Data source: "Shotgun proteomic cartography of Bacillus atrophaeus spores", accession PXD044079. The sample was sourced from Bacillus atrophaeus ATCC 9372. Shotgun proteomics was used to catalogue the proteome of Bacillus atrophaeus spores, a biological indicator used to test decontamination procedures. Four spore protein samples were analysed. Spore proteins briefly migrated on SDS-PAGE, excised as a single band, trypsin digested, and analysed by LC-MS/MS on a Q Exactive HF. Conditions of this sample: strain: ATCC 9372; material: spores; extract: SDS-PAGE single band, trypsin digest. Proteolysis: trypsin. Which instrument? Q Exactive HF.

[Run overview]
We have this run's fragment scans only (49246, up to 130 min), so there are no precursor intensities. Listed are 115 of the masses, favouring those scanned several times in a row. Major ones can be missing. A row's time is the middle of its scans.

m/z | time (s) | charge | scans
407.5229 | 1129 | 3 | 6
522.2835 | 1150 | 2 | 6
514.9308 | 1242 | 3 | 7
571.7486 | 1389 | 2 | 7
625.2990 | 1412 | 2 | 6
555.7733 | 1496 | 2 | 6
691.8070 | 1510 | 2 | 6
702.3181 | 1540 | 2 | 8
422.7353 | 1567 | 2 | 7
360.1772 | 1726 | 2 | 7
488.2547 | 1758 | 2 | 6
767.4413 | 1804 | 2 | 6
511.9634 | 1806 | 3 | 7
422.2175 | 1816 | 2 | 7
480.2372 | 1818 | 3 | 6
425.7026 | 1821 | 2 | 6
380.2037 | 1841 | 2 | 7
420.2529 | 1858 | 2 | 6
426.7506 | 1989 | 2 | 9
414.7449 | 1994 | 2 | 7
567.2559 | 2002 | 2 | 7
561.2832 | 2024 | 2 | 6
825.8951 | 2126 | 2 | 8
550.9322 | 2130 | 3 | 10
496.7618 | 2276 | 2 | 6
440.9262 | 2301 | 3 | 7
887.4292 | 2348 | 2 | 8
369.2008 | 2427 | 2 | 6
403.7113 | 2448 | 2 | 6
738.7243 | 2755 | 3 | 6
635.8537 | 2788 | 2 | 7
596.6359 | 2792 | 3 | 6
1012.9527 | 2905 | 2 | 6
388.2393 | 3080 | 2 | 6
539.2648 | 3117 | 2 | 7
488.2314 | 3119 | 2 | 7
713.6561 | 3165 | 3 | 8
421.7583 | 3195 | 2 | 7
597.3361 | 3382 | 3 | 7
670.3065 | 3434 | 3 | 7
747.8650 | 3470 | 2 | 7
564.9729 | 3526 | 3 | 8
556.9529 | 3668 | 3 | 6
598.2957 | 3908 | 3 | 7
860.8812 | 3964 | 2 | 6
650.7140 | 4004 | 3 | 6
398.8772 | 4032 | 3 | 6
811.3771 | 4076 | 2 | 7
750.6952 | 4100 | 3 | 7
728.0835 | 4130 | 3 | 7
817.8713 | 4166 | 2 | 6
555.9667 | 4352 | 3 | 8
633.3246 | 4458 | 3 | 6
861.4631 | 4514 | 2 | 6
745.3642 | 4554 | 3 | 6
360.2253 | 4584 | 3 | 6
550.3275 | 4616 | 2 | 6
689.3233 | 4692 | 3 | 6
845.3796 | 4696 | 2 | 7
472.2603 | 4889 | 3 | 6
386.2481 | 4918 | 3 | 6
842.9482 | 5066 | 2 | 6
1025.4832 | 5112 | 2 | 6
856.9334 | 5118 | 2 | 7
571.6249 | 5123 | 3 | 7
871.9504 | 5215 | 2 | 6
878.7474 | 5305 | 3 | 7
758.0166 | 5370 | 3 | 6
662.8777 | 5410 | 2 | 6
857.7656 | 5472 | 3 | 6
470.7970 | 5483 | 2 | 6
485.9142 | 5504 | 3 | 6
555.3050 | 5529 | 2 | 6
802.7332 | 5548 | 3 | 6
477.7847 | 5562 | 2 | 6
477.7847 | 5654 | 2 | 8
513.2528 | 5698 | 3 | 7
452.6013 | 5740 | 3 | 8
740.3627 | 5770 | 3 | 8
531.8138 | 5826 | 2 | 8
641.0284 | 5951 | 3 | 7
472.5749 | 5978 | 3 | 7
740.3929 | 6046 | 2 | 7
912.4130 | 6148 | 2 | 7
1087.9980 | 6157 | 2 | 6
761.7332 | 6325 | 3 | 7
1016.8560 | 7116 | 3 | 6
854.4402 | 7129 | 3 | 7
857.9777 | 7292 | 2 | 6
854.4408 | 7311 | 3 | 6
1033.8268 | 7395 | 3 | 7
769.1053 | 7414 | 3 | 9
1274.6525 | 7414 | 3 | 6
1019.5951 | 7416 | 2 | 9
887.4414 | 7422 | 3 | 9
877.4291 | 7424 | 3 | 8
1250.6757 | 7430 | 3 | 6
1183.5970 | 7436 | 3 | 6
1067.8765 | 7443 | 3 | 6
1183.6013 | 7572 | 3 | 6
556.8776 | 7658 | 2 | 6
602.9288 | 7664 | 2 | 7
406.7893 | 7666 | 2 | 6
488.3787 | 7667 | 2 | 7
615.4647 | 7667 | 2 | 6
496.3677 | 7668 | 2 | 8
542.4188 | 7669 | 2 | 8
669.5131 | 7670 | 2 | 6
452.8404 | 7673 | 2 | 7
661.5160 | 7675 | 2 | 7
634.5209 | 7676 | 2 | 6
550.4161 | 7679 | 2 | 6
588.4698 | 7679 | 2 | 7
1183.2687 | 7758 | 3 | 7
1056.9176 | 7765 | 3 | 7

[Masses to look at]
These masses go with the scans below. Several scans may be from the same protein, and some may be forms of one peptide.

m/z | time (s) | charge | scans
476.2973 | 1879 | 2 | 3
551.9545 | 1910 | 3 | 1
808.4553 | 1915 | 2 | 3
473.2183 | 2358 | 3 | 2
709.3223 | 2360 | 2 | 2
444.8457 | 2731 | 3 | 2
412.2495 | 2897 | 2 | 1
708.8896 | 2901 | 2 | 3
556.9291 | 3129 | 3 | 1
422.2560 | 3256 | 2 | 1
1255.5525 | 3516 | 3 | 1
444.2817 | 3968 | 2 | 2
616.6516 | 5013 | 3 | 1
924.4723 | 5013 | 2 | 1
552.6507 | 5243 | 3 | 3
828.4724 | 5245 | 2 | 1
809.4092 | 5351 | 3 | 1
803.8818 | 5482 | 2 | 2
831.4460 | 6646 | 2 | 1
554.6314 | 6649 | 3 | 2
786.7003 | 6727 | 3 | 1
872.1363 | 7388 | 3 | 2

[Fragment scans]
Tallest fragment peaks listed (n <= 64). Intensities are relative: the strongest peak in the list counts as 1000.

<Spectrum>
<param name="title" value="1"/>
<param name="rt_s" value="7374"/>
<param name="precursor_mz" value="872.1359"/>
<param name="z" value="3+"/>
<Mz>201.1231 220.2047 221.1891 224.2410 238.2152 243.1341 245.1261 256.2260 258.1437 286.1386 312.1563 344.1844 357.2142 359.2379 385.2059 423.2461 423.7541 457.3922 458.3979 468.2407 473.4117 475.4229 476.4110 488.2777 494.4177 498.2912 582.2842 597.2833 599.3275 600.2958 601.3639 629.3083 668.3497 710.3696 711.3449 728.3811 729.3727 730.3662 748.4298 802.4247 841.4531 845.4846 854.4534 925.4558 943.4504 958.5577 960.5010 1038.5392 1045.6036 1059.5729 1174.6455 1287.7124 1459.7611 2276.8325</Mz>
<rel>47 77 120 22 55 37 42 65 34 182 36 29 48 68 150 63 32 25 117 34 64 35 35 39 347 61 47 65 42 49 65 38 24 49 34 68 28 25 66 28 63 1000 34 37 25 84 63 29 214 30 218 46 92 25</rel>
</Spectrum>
Sequences that fit: {"ADVVITEIGGTVGDIESLPFLEAIR": "99%"}
Source protein: CTP synthase (pyrG, A0ABN3ZDM4)
Fragment ions: 845.4846 is y7 | 1174.6455 is y10 | 1045.6036 is y9 | 286.1386 is b3 | 385.2059 is b4 | 1459.7611 is y13 | 958.5577 is y8 | 359.2379 is y3 | 728.3811 is b7 | 748.4298 is y6 | 601.3639 is y5 | 423.2461 is y7(2+) | 841.4531 is b8 | 498.2912 is b5 | 710.3696 is b7-18 | 357.2142 is a4 | 201.1231 is int. TV | 1287.7124 is y11 | 245.1261 is int. PF | 599.3275 is b6 | 488.2777 is y4 | 243.1341 is int. EI | 258.1437 is a3 | 1038.5392 is b11-18

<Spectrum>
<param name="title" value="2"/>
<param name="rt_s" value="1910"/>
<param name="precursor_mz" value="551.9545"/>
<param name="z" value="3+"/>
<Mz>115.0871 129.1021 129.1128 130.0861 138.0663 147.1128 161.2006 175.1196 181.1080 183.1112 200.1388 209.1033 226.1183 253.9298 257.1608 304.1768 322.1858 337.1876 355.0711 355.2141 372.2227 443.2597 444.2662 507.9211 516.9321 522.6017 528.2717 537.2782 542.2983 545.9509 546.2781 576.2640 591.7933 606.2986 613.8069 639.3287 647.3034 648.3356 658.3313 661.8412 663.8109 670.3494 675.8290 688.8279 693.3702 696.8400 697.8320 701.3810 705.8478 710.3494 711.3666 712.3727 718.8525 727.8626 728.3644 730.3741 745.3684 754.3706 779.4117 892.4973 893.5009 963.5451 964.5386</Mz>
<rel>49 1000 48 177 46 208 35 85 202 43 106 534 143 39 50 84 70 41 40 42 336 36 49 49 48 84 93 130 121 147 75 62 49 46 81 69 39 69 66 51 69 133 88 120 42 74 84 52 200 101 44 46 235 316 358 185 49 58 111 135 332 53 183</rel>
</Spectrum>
Sequences that fit: {"AKDLGTGKEQNITIK with a calcium ion in place of two protons (+37.947 Da) (unlocalised)": "40%", "anything else": "60%"}
Source protein: Chaperone protein DnaK (dnaK, A0ABN3ZBE7), if the peptide is right
Fragment ions: 129.1021 is y1-18 | 728.3644 is y13(2+) isotope | 727.8626 is y13(2+) | 718.8525 is y13-18(2+) | 147.1128 is y1 | 130.0861 is y1-17 | 545.9509 is precursor-18(3+) | 670.3494 is y12(2+) | 688.8279 is b13-18(2+) | 200.1388 is b2 | 528.2717 is y14(3+) | 697.8320 is b13(2+) | 613.8069 is y11(2+) | 546.2781 is precursor-17(3+) | 754.3706 is b14(2+) | 661.8412 is y12-17(2+) | 745.3684 is b14-18(2+) | 183.1112 is b2-17 | 647.3034 is b12(2+)

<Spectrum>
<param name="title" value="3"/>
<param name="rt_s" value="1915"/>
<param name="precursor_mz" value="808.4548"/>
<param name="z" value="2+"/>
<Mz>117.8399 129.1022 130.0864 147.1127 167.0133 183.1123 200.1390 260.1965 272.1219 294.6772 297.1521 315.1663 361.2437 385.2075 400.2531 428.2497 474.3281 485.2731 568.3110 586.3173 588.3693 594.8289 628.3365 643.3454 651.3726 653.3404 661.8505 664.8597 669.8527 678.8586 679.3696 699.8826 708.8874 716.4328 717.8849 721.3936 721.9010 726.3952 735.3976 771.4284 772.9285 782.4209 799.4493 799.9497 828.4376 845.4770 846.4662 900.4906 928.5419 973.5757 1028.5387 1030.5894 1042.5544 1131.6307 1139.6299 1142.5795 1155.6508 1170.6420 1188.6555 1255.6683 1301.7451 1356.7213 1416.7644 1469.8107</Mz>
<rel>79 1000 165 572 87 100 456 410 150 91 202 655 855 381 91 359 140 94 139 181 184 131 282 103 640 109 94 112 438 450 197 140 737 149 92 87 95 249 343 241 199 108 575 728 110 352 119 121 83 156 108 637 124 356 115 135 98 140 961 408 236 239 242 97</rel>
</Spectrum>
Sequences that fit: {"AKDLGTGKEQNITIK": "99%"}
Source protein: Chaperone protein DnaK (dnaK, A0ABN3ZBE7)
Fragment ions: 129.1022 is y1-18 | 1188.6555 is y11 | 361.2437 is y3 | 708.8874 is y13(2+) | 799.9497 is precursor-17(2+) | 315.1663 is b3 | 651.3726 is y12(2+) | 1030.5894 is y9 | 799.4493 is precursor-18(2+) | 147.1127 is y1 | 200.1390 is b2 | 678.8586 is b13(2+) | 669.8527 is b13-18(2+) | 260.1965 is y2 | 1255.6683 is b12 | 428.2497 is b4 | 1131.6307 is y10 | 845.4770 is y7 | 735.3976 is b14(2+) | 628.3365 is b12(2+) | 726.3952 is b14-18(2+) | 1416.7644 is y13 | 771.4284 is b8 | 1356.7213 is b13 | 1301.7451 is y12 | 297.1521 is b3-18 | 772.9285 is y14(2+) | 588.3693 is y5 | 586.3173 is b6 | 130.0864 is y1-17 | 973.5757 is y8 | 716.4328 is y6 | 474.3281 is y4 | 699.8826 is y13-18(2+) | 1170.6420 is y11-18 | 568.3110 is b6-18 | 1142.5795 is b11 | 594.8289 is y11(2+) | 900.4906 is b9 | 828.4376 is y7-17 | 1028.5387 is b10 | 643.3454 is b7 | 183.1123 is b2-17 | 1469.8107 is b14 | 485.2731 is b5 | 400.2531 is a4

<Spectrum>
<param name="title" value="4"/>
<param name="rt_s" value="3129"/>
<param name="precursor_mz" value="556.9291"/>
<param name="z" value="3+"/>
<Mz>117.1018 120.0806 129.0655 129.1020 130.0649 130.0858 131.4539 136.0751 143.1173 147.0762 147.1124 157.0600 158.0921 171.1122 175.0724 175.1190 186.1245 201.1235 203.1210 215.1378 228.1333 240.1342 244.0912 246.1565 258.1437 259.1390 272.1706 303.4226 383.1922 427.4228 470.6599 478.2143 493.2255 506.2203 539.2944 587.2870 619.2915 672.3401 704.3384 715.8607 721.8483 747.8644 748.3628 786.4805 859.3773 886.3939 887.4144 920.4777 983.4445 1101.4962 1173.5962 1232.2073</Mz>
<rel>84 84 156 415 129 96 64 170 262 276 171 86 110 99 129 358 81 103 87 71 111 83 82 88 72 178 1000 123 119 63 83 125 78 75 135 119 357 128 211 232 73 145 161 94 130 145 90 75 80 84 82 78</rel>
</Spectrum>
Sequences that fit: {"SSSGLSDDEIERM[+15.9949]VK": "90%"}
Source protein: Chaperone protein DnaK (dnaK, A0ABN3ZBE7)
Fragment ions: 129.1020 is y1-18 | 619.2915 is y10(2+) | 147.0762 is a2 | 715.8607 is y13-64(2+) | 704.3384 is y12(2+) | 147.1124 is y1 | 748.3628 is y13(2+) isotope | 747.8644 is y13(2+) | 175.0724 is b2 | 672.3401 is y12-64(2+) | 587.2870 is y10-64(2+) | 130.0858 is y1-17 | 157.0600 is b2-18 | 240.1342 is int. SGL-18 | 244.0912 is b3-18 | 920.4777 is y7 | 258.1437 is int. SGL

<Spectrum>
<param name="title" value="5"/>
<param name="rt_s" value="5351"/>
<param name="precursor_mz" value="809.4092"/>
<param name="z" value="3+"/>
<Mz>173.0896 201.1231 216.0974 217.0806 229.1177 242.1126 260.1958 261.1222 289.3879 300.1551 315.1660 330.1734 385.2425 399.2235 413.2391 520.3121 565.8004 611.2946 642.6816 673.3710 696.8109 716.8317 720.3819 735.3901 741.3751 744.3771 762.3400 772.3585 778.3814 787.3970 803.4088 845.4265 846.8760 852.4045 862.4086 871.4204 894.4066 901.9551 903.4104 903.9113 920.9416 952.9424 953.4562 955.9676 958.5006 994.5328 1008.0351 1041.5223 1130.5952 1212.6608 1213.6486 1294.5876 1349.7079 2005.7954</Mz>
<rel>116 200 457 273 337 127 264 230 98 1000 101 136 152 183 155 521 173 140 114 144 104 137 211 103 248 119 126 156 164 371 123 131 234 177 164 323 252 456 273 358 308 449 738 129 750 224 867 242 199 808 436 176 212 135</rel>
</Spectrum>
Sequences that fit: {"SDIGRENVM[+15.9949]YIHC[+57.0215]TLVPYIK picked at isotope +2": "90%"}
Source protein: CTP synthase (pyrG, A0ABN3ZDM4)
Fragment ions: 520.3121 is y4 | 952.9424 is b16(2+) | 787.3970 is precursor-64(3+) | 903.9113 is b15(2+) isotope | 871.4204 is b8 | 903.4104 is b15(2+) | 260.1958 is y2 | 894.4066 is b15-18(2+) | 846.8760 is b14(2+) | 1130.5952 is y9 | 1294.5876 is b11 | 565.8004 is y9(2+) | 772.3585 is b7

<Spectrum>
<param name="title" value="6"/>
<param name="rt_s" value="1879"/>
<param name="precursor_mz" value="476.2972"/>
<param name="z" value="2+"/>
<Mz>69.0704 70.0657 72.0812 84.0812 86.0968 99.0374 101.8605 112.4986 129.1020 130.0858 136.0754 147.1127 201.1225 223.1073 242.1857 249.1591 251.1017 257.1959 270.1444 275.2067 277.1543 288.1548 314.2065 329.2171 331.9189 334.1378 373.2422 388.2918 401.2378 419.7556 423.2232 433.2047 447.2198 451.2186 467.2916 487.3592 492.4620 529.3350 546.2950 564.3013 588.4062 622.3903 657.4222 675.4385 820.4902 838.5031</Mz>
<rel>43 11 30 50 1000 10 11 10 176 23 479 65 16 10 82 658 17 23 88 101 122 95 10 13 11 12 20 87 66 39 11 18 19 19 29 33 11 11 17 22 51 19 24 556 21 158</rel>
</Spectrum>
Sequences that fit: {"IYSTVLKK": "99%"}
Source protein: CTP synthase (pyrG, A0ABN3ZDM4)
Fragment ions: 86.0968 is immonium L/I | 249.1591 is a2 | 675.4385 is y6 | 136.0754 is immonium Y | 129.1020 is y1-18 | 838.5031 is y7 | 277.1543 is b2 | 275.2067 is y2 | 288.1548 is int. STV | 270.1444 is int. STV-18 | 388.2918 is y3 | 242.1857 is int. LK | 401.2378 is int. STVL | 147.1127 is y1 | 588.4062 is y5 | 84.0812 is immonium K-17 | 419.7556 is y7(2+) | 487.3592 is y4 | 72.0812 is immonium V | 467.2916 is precursor-18(2+) | 657.4222 is y6-18 | 257.1959 is y2-18 | 130.0858 is y1-17 | 564.3013 is b5 | 820.4902 is y7-18 | 451.2186 is int. YSTV | 447.2198 is b4-18 | 546.2950 is b5-18 | 251.1017 is int. YS | 201.1225 is int. TV | 329.2171 is y6-18(2+) | 223.1073 is int. YS-28 | 314.2065 is int. TVL

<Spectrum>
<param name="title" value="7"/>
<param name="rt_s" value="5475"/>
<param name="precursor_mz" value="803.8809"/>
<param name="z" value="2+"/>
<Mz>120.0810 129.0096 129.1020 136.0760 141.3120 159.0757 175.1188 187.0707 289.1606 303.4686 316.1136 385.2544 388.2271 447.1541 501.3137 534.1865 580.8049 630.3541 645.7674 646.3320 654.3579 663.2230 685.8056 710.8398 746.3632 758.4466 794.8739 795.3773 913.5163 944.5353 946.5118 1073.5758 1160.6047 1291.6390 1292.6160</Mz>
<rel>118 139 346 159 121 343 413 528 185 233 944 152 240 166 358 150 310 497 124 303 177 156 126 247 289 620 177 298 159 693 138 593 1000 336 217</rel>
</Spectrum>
Sequences that fit: {"DAEMSEWKELVNR": "99%"}
Source protein: CTP synthase (pyrG, A0ABN3ZDM4)
Fragment ions: 1160.6047 is y9 | 316.1136 is b3 | 944.5353 is y7 | 758.4466 is y6 | 1073.5758 is y8 | 187.0707 is b2 | 630.3541 is y5 | 175.1188 is y1 | 501.3137 is y4 | 159.0757 is a2 | 1291.6390 is y10 | 580.8049 is y9(2+) | 646.3320 is y10(2+) | 795.3773 is precursor-18(2+) isotope | 746.3632 is y12(2+) | 710.8398 is y11(2+) | 388.2271 is y3 | 289.1606 is y2 | 794.8739 is precursor-18(2+) | 447.1541 is b4 | 663.2230 is b6 | 534.1865 is b5

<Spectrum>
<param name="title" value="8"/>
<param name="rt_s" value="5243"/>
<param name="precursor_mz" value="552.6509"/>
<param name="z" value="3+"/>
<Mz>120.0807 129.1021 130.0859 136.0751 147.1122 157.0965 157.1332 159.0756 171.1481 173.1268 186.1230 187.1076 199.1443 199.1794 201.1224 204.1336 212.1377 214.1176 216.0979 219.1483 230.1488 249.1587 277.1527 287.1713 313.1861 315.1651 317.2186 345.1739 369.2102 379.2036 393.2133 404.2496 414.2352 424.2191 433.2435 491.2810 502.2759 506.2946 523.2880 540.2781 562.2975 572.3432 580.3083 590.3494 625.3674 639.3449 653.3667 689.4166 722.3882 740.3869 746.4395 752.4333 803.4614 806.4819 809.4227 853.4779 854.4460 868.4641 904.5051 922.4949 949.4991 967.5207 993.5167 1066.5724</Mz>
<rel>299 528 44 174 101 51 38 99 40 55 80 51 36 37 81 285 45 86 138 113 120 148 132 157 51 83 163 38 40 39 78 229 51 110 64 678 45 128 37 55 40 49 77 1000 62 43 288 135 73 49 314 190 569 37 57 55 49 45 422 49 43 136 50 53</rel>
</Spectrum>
Sequences that fit: {"TKYIFVTGGVVSSLGK": "99%"}
Source protein: CTP synthase (pyrG, A0ABN3ZDM4)
Fragment ions: 590.3494 is y6 | 491.2810 is y5 | 803.4614 is y9 | 129.1021 is y1-18 | 904.5051 is y10 | 746.4395 is y8 | 120.0807 is immonium F | 653.3667 is b5 | 204.1336 is y2 | 404.2496 is y4 | 752.4333 is b6 | 136.0751 is immonium Y | 317.2186 is y3 | 249.1587 is int. YI-28 | 216.0979 is int. TGG | 967.5207 is b9 | 689.4166 is y7 | 277.1527 is int. YI | 506.2946 is b4 | 230.1488 is b2 | 424.2191 is int. YIF | 147.1122 is y1 | 159.0756 is int. TG | 214.1176 is int. GGV | 315.1651 is int. VTGG | 201.1224 is int. VT | 186.1230 is y2-18 | 393.2133 is b3 | 625.3674 is a5 | 173.1268 is int. VT-28 | 853.4779 is b7 | 313.1861 is int. GGVV | 157.0965 is int. GV | 187.1076 is y2-17 | 572.3432 is y6-18 | 212.1377 is b2-18 | 130.0859 is y1-17 | 171.1481 is int. VV-28 | 345.1739 is int. SSLG | 523.2880 is int. YIFV | 199.1443 is int. VV

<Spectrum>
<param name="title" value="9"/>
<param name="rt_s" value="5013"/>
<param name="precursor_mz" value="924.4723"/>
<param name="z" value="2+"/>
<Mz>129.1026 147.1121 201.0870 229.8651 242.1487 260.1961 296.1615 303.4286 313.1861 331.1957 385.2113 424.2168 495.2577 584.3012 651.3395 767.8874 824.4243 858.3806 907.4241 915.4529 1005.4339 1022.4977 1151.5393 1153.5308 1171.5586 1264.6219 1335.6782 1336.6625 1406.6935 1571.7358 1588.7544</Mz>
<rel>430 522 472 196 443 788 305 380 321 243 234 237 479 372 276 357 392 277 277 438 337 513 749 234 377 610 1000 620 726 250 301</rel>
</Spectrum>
Sequences that fit: {"EALQAAIEKNEFEDIK": "99%"}
Source protein: Chaperone protein DnaK (dnaK, A0ABN3ZBE7)
Fragment ions: 1335.6782 is y11 | 260.1961 is y2 | 1151.5393 is y9 | 1406.6935 is y12 | 1264.6219 is y10 | 147.1121 is y1 | 1022.4977 is y8 | 495.2577 is b5-18 | 201.0870 is b2 | 242.1487 is int. LQ | 915.4529 is precursor-18(2+) | 129.1026 is y1-18 | 824.4243 is y14(2+) | 584.3012 is b6 | 767.8874 is y13(2+) | 313.1861 is int. ALQ | 296.1615 is b3-18 | 1588.7544 is b14 | 651.3395 is y5 | 1571.7358 is b14-17 | 424.2168 is b4-18

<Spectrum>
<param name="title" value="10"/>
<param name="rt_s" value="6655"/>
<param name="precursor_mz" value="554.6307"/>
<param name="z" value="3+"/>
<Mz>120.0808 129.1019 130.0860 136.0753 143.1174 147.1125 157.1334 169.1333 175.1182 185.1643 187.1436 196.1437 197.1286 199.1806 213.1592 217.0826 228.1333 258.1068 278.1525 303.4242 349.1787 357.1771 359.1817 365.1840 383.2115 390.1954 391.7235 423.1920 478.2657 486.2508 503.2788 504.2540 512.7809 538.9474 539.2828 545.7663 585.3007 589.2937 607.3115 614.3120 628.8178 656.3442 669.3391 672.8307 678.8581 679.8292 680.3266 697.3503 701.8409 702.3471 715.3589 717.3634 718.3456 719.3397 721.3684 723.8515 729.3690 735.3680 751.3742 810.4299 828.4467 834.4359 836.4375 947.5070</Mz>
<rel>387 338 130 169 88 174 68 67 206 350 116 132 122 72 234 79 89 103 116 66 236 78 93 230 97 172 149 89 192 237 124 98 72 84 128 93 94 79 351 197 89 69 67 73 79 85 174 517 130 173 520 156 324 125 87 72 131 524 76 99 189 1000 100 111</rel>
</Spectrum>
Sequences that fit: {"KDELQTIVQELSMK": "99%"}
Source protein: Chaperone protein DnaK (dnaK, A0ABN3ZBE7)
Fragment ions: 834.4359 is y7 | 735.3680 is y6 | 715.3589 is b6 | 697.3503 is b6-18 | 607.3115 is y5 | 185.1643 is int. IV-28 | 129.1019 is y1-18 | 718.3456 is y6-17 | 486.2508 is b4 | 349.1787 is b6-18(2+) | 213.1592 is int. IV | 365.1840 is y3 | 614.3120 is b5 | 478.2657 is y4 | 828.4467 is b7 | 147.1125 is y1 | 717.3634 is y6-18 | 130.0860 is y1-17 | 278.1525 is y2 | 258.1068 is int. QE | 810.4299 is b7-18 | 359.1817 is y6-18(2+) | 228.1333 is int. VQ | 589.2937 is y5-18 | 357.1771 is int. VQE

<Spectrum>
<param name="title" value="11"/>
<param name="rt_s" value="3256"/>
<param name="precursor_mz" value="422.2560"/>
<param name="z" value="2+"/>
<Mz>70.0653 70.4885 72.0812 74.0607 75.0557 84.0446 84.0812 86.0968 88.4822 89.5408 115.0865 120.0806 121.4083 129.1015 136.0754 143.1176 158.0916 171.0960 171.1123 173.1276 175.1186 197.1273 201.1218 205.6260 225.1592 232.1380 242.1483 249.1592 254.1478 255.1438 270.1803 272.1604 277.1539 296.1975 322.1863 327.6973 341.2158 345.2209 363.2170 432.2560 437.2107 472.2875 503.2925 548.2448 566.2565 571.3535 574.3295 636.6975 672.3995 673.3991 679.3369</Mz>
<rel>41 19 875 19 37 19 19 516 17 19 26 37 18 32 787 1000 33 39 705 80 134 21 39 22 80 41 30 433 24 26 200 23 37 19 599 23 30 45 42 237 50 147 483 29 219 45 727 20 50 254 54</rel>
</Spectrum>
Sequences that fit: {"GIVAASLGR": "99%"}
Source protein: CTP synthase (pyrG, A0ABN3ZDM4)
Fragment ions: 143.1176 is a2 | 72.0812 is immonium V | 574.3295 is y6 | 171.1123 is b2 | 86.0968 is immonium L/I | 503.2925 is y5 | 673.3991 is y7 | 432.2560 is y4 | 270.1803 is b3 | 175.1186 is y1 | 173.1276 is int. SL-28 | 345.2209 is y3 | 232.1380 is y2 | 201.1218 is int. SL | 158.0916 is y1-17 | 242.1483 is int. VAA | 341.2158 is b4
Apparently also in the isolation window: VATVSLPR, 2+, precursor 421.76. Ions: 272.1604 is b3 | 472.2875 is y4 | 571.3535 is y5 | 672.3995 is y6

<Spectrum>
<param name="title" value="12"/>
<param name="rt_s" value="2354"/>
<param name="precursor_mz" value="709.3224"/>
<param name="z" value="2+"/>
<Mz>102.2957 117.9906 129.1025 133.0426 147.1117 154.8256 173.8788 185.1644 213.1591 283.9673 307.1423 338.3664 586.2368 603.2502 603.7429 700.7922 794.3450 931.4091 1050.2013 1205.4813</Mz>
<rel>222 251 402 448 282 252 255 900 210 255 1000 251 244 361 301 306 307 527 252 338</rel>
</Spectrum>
Sequences that fit: {"LVC[+57.0215]NHMNLEC[+57.0215]K": "99%"}
Source protein: CTP synthase (pyrG, A0ABN3ZDM4)
Fragment ions: 307.1423 is y2 | 185.1644 is a2 | 931.4091 is y7 | 133.0426 is immonium C(cam) | 129.1025 is y1-18 | 603.2502 is y9(2+) | 1205.4813 is y9 | 794.3450 is y6 | 147.1117 is y1 | 213.1591 is b2

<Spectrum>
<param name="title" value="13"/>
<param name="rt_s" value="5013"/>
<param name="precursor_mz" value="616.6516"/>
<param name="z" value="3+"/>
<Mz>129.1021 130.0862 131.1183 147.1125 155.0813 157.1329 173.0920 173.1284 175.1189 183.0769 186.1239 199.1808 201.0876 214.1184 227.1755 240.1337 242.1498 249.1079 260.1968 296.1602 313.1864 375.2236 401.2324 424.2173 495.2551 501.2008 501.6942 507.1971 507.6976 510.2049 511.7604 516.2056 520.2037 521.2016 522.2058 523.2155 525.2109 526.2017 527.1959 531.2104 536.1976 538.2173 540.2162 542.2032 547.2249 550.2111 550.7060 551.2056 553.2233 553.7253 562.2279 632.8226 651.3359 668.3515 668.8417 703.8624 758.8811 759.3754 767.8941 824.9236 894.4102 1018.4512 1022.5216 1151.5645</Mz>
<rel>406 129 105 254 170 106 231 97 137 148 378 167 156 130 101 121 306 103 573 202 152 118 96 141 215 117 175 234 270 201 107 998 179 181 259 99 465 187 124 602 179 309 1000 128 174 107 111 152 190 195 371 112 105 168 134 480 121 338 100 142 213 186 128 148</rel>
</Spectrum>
The same neutral mass as scan 9, at another charge and at about the same time. The peaks in common include that scan's b2, y1, y2, y5, y9 and y13(2+).
Sequences that fit: {"EALQAAIEKNEFEDIK": "99%"}
Source protein: Chaperone protein DnaK (dnaK, A0ABN3ZBE7)
Fragment ions: 260.1968 is y2 | 703.8624 is y12(2+) | 129.1021 is y1-18 | 759.3754 is y13-17(2+) | 147.1125 is y1 | 173.0920 is a2 | 495.2551 is b5-18 | 894.4102 is y7 | 296.1602 is b3-18 | 520.2037 is int. NEFE | 668.3515 is y11(2+) | 201.0876 is b2 | 313.1864 is int. ALQ | 183.0769 is b2-18 | 1151.5645 is y9 | 424.2173 is b4-18 | 130.0862 is y1-17 | 1022.5216 is y8 | 758.8811 is y13-18(2+) | 375.2236 is y3 | 632.8226 is y10(2+) | 511.7604 is y8(2+) | 651.3359 is y5 | 767.8941 is y13(2+)

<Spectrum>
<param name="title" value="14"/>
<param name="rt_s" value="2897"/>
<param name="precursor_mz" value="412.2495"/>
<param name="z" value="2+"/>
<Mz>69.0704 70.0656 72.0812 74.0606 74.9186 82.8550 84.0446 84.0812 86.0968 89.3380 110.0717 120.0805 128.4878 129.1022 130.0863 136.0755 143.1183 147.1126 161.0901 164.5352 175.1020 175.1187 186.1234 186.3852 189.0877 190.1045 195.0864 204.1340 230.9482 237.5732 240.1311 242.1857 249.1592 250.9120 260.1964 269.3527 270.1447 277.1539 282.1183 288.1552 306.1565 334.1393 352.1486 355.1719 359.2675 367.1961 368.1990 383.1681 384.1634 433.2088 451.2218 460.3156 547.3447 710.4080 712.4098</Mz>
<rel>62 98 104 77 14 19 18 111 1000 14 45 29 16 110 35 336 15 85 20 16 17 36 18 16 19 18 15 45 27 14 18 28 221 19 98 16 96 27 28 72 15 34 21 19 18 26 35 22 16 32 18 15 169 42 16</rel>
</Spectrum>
Compared with scan 6, this peptide measures about 128.10 Da lighter. Recurring here: that scan's b2 and y1. Shifted by that mass: that scan's y3 to 260.1964 (y2 here), y4 to 359.2675 (y3 here), y5 to 460.3156 (y4 here), y6 to 547.3447 (y5 here), y7 to 710.4080 (y6 here).
Sequences that fit: {"IYSTVLK": "99%"}
Source protein: CTP synthase (pyrG, A0ABN3ZDM4)
Fragment ions: 86.0968 is immonium L/I | 136.0755 is immonium Y | 249.1592 is a2 | 547.3447 is y5 | 84.0812 is immonium K-17 | 129.1022 is y1-18 | 72.0812 is immonium V | 260.1964 is y2 | 270.1447 is int. STV-18 | 147.1126 is y1 | 74.0606 is immonium T | 288.1552 is int. STV | 710.4080 is y6 | 130.0863 is y1-17 | 334.1393 is int. YST-18 | 242.1857 is y2-18 | 277.1539 is b2 | 352.1486 is int. YST | 161.0901 is int. ST-28 | 189.0877 is int. ST | 359.2675 is y3 | 451.2218 is int. YSTV | 460.3156 is y4

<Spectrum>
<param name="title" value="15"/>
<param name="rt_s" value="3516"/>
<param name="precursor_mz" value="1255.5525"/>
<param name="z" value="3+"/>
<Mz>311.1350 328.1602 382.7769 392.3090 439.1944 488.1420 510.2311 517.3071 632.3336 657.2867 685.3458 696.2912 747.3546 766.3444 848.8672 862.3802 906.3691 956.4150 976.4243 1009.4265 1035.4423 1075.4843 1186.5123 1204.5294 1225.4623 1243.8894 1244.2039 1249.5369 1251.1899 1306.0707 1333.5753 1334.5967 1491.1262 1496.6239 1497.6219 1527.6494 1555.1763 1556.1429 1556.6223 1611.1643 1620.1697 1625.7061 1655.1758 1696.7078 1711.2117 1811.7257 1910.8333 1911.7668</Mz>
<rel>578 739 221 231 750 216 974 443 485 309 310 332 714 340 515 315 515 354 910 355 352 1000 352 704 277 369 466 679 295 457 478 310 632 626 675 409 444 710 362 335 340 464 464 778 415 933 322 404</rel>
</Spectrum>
Sequences that fit: {"QAQQAEGAGNAEGKADDNVVDAEYEEVNDDDQNKK": "90%"}
Source protein: Chaperone protein DnaK (dnaK, A0ABN3ZBE7)
Fragment ions: 1075.4843 is y9 | 510.2311 is b5-17 | 1811.7257 is y15 | 976.4243 is y8 | 1696.7078 is y14 | 439.1944 is b4-17 | 328.1602 is b3 | 747.3546 is y6 | 1204.5294 is y10 | 1249.5369 is precursor-18(3+) | 1497.6219 is y12 isotope | 1491.1262 is y27(2+) | 1496.6239 is y12 | 311.1350 is b3-17 | 848.8672 is y14(2+) | 906.3691 is y15(2+) | 632.3336 is y5 | 1333.5753 is y11 | 1655.1758 is y31(2+) | 1625.7061 is y13 | 1555.1763 is y29(2+) | 517.3071 is y4 | 1009.4265 is b11-17 | 1186.5123 is y10-18 | 766.3444 is b8-18 | 1611.1643 is y30-17(2+) | 696.2912 is b7-17 | 1910.8333 is y16 | 862.3802 is y7

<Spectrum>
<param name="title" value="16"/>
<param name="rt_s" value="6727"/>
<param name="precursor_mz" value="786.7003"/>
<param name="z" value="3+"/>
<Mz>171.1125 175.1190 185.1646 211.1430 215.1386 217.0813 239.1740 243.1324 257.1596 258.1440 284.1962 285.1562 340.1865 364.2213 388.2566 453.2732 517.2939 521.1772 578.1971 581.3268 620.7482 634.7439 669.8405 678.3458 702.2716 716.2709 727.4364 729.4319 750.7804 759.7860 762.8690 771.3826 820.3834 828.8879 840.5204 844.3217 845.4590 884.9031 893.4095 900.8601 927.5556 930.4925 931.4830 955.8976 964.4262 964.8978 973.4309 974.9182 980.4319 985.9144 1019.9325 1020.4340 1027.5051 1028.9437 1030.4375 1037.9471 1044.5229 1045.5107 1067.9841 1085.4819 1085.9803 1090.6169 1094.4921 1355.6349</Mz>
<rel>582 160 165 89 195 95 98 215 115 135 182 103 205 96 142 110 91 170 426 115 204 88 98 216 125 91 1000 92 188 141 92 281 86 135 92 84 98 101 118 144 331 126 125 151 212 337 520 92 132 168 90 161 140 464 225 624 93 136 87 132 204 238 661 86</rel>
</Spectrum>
Sequences that fit: {"AVIEC[+57.0215]EDADNLYSIPLELQK with a calcium ion in place of two protons (+37.947 Da); the site is not settled": "90%"}
Source protein: CTP synthase (pyrG, A0ABN3ZDM4)
Fragment ions: 727.4364 is y6 | 1094.4921 is y18(2+) | 1037.9471 is y17(2+) | 171.1125 is b2 | 973.4309 is y16(2+) | 1028.9437 is y17-18(2+) | 927.5556 is y8 | 771.3826 is y13(2+) | 1090.6169 is y9 | 243.1324 is int. IE | 964.4262 is y16-18(2+) | 340.1865 is int. PLE | 1085.9803 is y18-17(2+) | 215.1386 is int. IE-28 | 284.1962 is b3 | 388.2566 is y3 | 258.1440 is y2-17 | 828.8879 is y14(2+) | 1085.4819 is y18-18(2+) | 893.4095 is y15(2+) | 581.3268 is int. PLELQ | 257.1596 is y2-18 | 453.2732 is int. IPLE | 884.9031 is y15-17(2+) | 364.2213 is y6(2+) | 840.5204 is y7 | 762.8690 is y13-17(2+) | 517.2939 is y4 | 211.1430 is int. IP | 820.3834 is y14-17(2+)

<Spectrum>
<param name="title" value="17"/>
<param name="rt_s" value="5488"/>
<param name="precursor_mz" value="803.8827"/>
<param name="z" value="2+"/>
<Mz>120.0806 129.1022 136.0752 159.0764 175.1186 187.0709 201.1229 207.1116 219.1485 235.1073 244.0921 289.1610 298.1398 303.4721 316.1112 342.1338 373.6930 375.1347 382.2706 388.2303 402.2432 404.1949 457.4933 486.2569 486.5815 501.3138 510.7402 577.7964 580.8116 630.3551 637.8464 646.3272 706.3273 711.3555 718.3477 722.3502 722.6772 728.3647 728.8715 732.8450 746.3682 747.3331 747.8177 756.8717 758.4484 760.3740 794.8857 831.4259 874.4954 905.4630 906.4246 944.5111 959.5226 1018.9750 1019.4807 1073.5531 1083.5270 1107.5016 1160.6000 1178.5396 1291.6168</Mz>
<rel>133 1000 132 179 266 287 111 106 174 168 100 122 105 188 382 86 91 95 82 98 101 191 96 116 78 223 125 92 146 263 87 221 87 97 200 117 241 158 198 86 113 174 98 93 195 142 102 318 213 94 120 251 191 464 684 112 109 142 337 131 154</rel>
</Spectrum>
Same precursor as scan 7 and at about the same time. Shared peaks include scan 7's y3, y4, y5, y6, y9, y9(2+), y10(2+) and y12(2+).
Sequences that fit: {"DAEMSEWKELVNR": "99%"}
Source protein: CTP synthase (pyrG, A0ABN3ZDM4)
Fragment ions: 316.1112 is b3 | 1160.6000 is y9 | 187.0709 is b2 | 175.1186 is y1 | 630.3551 is y5 | 501.3138 is y4 | 646.3272 is y10(2+) | 758.4484 is y6 | 159.0764 is a2 | 580.8116 is y9(2+) | 289.1610 is y2 | 746.3682 is y12(2+) | 388.2303 is y3

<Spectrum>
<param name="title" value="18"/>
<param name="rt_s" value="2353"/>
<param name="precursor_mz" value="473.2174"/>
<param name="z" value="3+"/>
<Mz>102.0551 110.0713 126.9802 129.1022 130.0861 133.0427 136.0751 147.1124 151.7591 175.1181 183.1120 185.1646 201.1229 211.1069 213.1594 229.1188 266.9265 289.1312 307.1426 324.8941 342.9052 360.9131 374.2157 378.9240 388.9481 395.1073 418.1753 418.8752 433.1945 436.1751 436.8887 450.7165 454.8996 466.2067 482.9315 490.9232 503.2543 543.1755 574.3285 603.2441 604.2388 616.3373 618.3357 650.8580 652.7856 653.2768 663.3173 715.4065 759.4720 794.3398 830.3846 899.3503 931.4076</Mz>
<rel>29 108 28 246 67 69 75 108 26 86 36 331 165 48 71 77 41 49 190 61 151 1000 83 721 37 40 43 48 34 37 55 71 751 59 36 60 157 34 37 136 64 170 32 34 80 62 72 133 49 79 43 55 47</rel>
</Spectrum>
Same neutral mass as scan 12, in a different charge state and at about the same time. Recurring here: scan 12's b2, y1, y2, y6, y7 and y9(2+).
Sequences that fit: {"LVC[+57.0215]NHMNLEC[+57.0215]K": "99%"}
Source protein: CTP synthase (pyrG, A0ABN3ZDM4)
Fragment ions: 185.1646 is a2 | 129.1022 is y1-18 | 307.1426 is y2 | 603.2441 is y9(2+) | 110.0713 is immonium H | 147.1124 is y1 | 652.7856 is y10(2+) | 794.3398 is y6 | 663.3173 is y5 | 213.1594 is b2 | 133.0427 is immonium C(cam) | 130.0861 is y1-17 | 466.2067 is y7(2+) | 289.1312 is y2-18 | 931.4076 is y7 | 418.1753 is y3-18 | 543.1755 is int. C[+57.0215]NHM | 102.0551 is immonium E

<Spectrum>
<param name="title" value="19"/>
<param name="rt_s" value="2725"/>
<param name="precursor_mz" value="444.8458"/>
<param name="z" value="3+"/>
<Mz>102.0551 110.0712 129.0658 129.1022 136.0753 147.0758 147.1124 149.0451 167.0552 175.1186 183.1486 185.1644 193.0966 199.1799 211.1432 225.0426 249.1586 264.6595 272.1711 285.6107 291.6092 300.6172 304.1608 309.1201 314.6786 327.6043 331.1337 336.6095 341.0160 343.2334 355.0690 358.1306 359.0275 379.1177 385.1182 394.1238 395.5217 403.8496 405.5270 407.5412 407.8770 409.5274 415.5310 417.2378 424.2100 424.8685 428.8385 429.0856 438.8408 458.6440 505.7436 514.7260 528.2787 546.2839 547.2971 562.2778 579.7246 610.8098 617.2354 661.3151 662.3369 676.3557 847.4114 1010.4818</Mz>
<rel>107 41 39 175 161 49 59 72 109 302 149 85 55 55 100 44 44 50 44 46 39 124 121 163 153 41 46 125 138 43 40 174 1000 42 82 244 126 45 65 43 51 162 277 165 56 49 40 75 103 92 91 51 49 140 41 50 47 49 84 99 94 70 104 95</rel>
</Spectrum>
Sequences that fit: {"SSSGLSDDEIER + a calcium ion in place of two protons (+37.947 Da) (site open)": "90%"}
Source protein: Chaperone protein DnaK (dnaK, A0ABN3ZBE7)
Fragment ions: 175.1186 is y1 | 417.2378 is y3 | 546.2839 is y4 | 304.1608 is y2 | 102.0551 is immonium E | 438.8408 is precursor-18(3+) | 661.3151 is y5 | 528.2787 is y4-18 | 147.0758 is a2 | 579.7246 is y10(2+)

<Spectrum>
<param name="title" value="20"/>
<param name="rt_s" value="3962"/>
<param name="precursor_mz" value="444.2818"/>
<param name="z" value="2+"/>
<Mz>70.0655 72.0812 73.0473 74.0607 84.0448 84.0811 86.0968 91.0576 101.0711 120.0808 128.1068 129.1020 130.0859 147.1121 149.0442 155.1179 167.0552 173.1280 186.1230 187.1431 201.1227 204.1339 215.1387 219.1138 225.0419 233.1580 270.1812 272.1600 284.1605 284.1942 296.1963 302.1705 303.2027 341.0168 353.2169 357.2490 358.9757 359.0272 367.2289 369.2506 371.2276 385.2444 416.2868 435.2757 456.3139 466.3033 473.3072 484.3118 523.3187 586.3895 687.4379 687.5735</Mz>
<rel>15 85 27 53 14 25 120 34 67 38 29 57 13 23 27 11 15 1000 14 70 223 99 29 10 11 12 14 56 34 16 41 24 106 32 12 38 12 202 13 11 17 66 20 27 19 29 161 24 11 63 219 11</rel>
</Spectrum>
Sequences that fit: {"TVTIGLVGK": "99%"}
Source protein: CTP synthase (pyrG, A0ABN3ZDM4)
Fragment ions: 173.1280 is a2 | 201.1227 is b2 | 687.4379 is y7 | 473.3072 is y5 | 86.0968 is immonium L/I | 303.2027 is y3 | 204.1339 is y2 | 72.0812 is immonium V | 187.1431 is int. TI-28 | 385.2444 is y8-17(2+) | 586.3895 is y6 | 129.1020 is y1-18 | 272.1600 is int. TIG | 74.0607 is a1 | 284.1605 is b3-18 | 215.1387 is int. TI | 435.2757 is precursor-18(2+) | 84.0811 is immonium K-17 | 302.1705 is b3 | 147.1121 is y1 | 416.2868 is y4 | 371.2276 is int. VTIG | 284.1942 is int. IGL | 186.1230 is y2-18 | 270.1812 is int. GLV | 130.0859 is y1-17

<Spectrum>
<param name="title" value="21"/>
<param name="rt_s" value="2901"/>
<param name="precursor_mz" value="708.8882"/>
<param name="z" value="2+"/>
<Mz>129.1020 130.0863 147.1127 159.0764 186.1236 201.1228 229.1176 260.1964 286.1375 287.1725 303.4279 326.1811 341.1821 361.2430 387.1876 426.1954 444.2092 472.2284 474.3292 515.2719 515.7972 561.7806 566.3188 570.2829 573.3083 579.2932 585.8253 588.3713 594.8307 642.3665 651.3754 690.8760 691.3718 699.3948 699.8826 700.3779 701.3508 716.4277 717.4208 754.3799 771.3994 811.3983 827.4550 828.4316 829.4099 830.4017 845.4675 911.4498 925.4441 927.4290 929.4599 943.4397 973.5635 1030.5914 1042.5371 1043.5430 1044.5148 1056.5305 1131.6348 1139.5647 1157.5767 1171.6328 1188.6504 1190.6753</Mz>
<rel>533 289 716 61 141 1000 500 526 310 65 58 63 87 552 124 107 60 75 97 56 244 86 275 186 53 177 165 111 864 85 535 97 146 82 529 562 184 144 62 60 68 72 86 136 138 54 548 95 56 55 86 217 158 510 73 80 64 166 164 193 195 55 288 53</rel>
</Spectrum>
Compared with scan 3, the neutral mass is about 199.13 Da lighter. Shared peaks include that scan's y6, y7, y8, y9, y10, y11, y11(2+) and y12(2+). Moved by the same mass: scan 3's b4 to 229.1176 (b2 here), b5 to 286.1375 (b3 here), b6 to 387.1876 (b4 here), b7 to 444.2092 (b5 here), b9 to 701.3508 (b7 here).
Sequences that fit: {"DLGTGKEQNITIK": "99%"}
Source protein: Chaperone protein DnaK (dnaK, A0ABN3ZBE7)
Fragment ions: 201.1228 is a2 | 594.8307 is y11(2+) | 147.1127 is y1 | 700.3779 is precursor-17(2+) | 361.2430 is y3 | 845.4675 is y7 | 651.3754 is y12(2+) | 129.1020 is y1-18 | 699.8826 is precursor-18(2+) | 260.1964 is y2 | 1030.5914 is y9 | 229.1176 is b2 | 286.1375 is b3 | 130.0863 is y1-17 | 1188.6504 is y11 | 566.3188 is y10(2+) | 515.7972 is y9(2+) | 943.4397 is b9 | 1157.5767 is b11 | 1139.5647 is b11-18 | 570.2829 is b11-18(2+) | 701.3508 is b7 | 579.2932 is b11(2+) | 1056.5305 is b10 | 585.8253 is y11-18(2+) | 1131.6348 is y10 | 973.5635 is y8 | 716.4277 is y6 | 186.1236 is int. GK | 829.4099 is b8 | 828.4316 is y7-17 | 387.1876 is b4 | 588.3713 is y5 | 426.1954 is b5-18 | 474.3292 is y4 | 827.4550 is y7-18 | 642.3665 is y12-18(2+) | 699.3948 is y6-17 | 472.2284 is b9(2+) | 811.3983 is b8-18 | 287.1725 is int. TGK | 159.0764 is int. GT | 444.2092 is b5 | 925.4441 is b9-18 | 1171.6328 is y11-17

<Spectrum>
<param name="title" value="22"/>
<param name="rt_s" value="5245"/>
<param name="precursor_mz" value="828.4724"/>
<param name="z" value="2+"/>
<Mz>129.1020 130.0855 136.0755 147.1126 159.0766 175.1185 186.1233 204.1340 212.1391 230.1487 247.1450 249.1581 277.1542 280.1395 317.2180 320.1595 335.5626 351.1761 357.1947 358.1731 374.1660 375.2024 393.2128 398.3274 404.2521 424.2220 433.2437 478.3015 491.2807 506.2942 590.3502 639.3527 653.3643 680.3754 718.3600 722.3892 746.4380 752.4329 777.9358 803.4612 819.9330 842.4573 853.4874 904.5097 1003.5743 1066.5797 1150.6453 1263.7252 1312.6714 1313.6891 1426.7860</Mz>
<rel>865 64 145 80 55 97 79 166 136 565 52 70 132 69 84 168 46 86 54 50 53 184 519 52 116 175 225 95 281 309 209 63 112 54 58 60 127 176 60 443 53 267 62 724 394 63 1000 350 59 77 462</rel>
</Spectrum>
The same neutral mass as scan 8, at another charge and at about the same time. Recurring here: that scan's y2, y3, y4, y5, y6, y8, y9 and y10.
Sequences that fit: {"TKYIFVTGGVVSSLGK": "99%"}
Source protein: CTP synthase (pyrG, A0ABN3ZDM4)
Fragment ions: 1150.6453 is y12 | 129.1020 is y1-18 | 904.5097 is y10 | 230.1487 is b2 | 393.2128 is b3 | 1426.7860 is y14 | 803.4612 is y9 | 1003.5743 is y11 | 1263.7252 is y13 | 506.2942 is b4 | 491.2807 is y5 | 590.3502 is y6 | 375.2024 is b3-18 | 752.4329 is b6 | 424.2220 is int. YIF | 204.1340 is y2 | 136.0755 is immonium Y | 212.1391 is b2-18 | 277.1542 is int. YI | 746.4380 is y8 | 404.2521 is y4 | 653.3643 is b5 | 478.3015 is a4 | 317.2180 is y3 | 147.1126 is y1 | 186.1233 is y2-18 | 249.1581 is int. YI-28 | 130.0855 is y1-17 | 1066.5797 is b10 | 853.4874 is b7 | 159.0766 is int. TG | 247.1450 is int. FV

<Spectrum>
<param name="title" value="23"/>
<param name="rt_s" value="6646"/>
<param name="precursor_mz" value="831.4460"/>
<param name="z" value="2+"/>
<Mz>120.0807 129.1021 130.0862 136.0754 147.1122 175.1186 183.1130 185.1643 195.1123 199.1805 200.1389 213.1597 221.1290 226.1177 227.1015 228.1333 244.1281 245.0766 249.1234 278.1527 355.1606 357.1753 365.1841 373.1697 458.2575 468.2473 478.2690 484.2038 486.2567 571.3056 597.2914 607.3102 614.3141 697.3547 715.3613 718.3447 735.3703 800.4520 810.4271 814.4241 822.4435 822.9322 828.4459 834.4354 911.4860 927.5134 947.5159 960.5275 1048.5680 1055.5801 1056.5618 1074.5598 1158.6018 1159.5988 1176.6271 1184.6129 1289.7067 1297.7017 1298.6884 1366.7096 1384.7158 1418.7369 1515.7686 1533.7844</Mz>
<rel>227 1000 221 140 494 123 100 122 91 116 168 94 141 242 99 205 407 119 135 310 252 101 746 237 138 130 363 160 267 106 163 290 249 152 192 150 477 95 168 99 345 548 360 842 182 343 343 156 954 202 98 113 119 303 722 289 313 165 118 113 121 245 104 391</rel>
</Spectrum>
Same neutral mass as scan 10, in a different charge state and at about the same time. Shared peaks include that scan's b7, y1, y2, y3, y4, y5, y6 and y7.
Sequences that fit: {"KDELQTIVQELSMK": "99%"}
Source protein: Chaperone protein DnaK (dnaK, A0ABN3ZBE7)
Fragment ions: 129.1021 is y1-18 | 1048.5680 is y9 | 834.4354 is y7 | 365.1841 is y3 | 1176.6271 is y10 | 822.9322 is precursor-17(2+) | 147.1122 is y1 | 735.3703 is y6 | 244.1281 is b2 | 1533.7844 is y13 | 478.2690 is y4 | 828.4459 is b7 | 822.4435 is precursor-18(2+) | 927.5134 is b8 | 947.5159 is y8 | 1289.7067 is y11 | 278.1527 is y2 | 1159.5988 is y10-17 | 607.3102 is y5 | 1184.6129 is b10 | 486.2567 is b4 | 355.1606 is b3-18 | 614.3141 is b5 | 1418.7369 is y12 | 226.1177 is b2-18 | 373.1697 is b3 | 130.0862 is y1-17 | 228.1333 is int. VQ | 1055.5801 is b9 | 715.3613 is b6 | 810.4271 is b7-18 | 200.1389 is int. VQ-28 | 1297.7017 is b11 | 597.2914 is b5-17 | 697.3547 is b6-18 | 718.3447 is y6-17 | 458.2575 is a4 | 468.2473 is b4-18 | 185.1643 is int. IV-28 | 1384.7158 is b12 | 1158.6018 is y10-18 | 245.0766 is int. DE | 1366.7096 is b12-18 | 1515.7686 is b13 | 357.1753 is int. VQE | 227.1015 is b2-17 | 800.4520 is a7 | 213.1597 is int. IV

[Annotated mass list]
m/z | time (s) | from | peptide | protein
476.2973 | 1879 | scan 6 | IYSTVLKK | pyrG
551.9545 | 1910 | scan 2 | AKDLGTGKEQNITIK with a calcium ion in place of two protons (+37.947 Da) (unlocalised) (only a guess) | dnaK, if the peptide is right
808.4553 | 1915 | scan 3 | AKDLGTGKEQNITIK | dnaK
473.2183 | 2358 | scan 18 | LVC[+57.0215]NHMNLEC[+57.0215]K | pyrG
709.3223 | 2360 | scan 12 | LVC[+57.0215]NHMNLEC[+57.0215]K | pyrG
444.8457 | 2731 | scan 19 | SSSGLSDDEIER plus a calcium ion in place of two protons (+37.947 Da), site not determined | dnaK
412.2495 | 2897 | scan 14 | IYSTVLK | pyrG
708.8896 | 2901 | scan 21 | DLGTGKEQNITIK | dnaK
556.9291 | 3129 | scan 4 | SSSGLSDDEIERM[+15.9949]VK | dnaK
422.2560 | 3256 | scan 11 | GIVAASLGR | pyrG
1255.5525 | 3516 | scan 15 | QAQQAEGAGNAEGKADDNVVDAEYEEVNDDDQNKK | dnaK
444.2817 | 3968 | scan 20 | TVTIGLVGK | pyrG
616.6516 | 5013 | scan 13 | EALQAAIEKNEFEDIK | dnaK
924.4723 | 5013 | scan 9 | EALQAAIEKNEFEDIK | dnaK
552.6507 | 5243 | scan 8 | TKYIFVTGGVVSSLGK | pyrG
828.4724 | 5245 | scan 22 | TKYIFVTGGVVSSLGK | pyrG
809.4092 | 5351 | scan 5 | SDIGRENVM[+15.9949]YIHC[+57.0215]TLVPYIK picked at isotope +2 | pyrG
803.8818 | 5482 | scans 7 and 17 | DAEMSEWKELVNR | pyrG
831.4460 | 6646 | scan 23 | KDELQTIVQELSMK | dnaK
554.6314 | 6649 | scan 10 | KDELQTIVQELSMK | dnaK
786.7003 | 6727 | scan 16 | AVIEC[+57.0215]EDADNLYSIPLELQK and a calcium ion in place of two protons (+37.947 Da), position not fixed by the fragments | pyrG
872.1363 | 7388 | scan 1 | ADVVITEIGGTVGDIESLPFLEAIR | pyrG

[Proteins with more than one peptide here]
- Scans 1, 5, 6, 7, 8, 11, 12, 14, 16, 17, 18, 20 and 22: 10 peptides of CTP synthase (pyrG, A0ABN3ZDM4). These scans cover residues 2-26, 94-101, 135-159, 163-182, 235-254, 260-283 and 290-298 of its 535 residues.
- Scans 3, 4, 9, 10, 13, 15, 19, 21 and 23: 7 peptides of Chaperone protein DnaK (dnaK, A0ABN3ZBE7). These scans cover residues 458-487, 540-555, 558-571 and 579-613 of its 613 residues. Scan 2 may belong here too.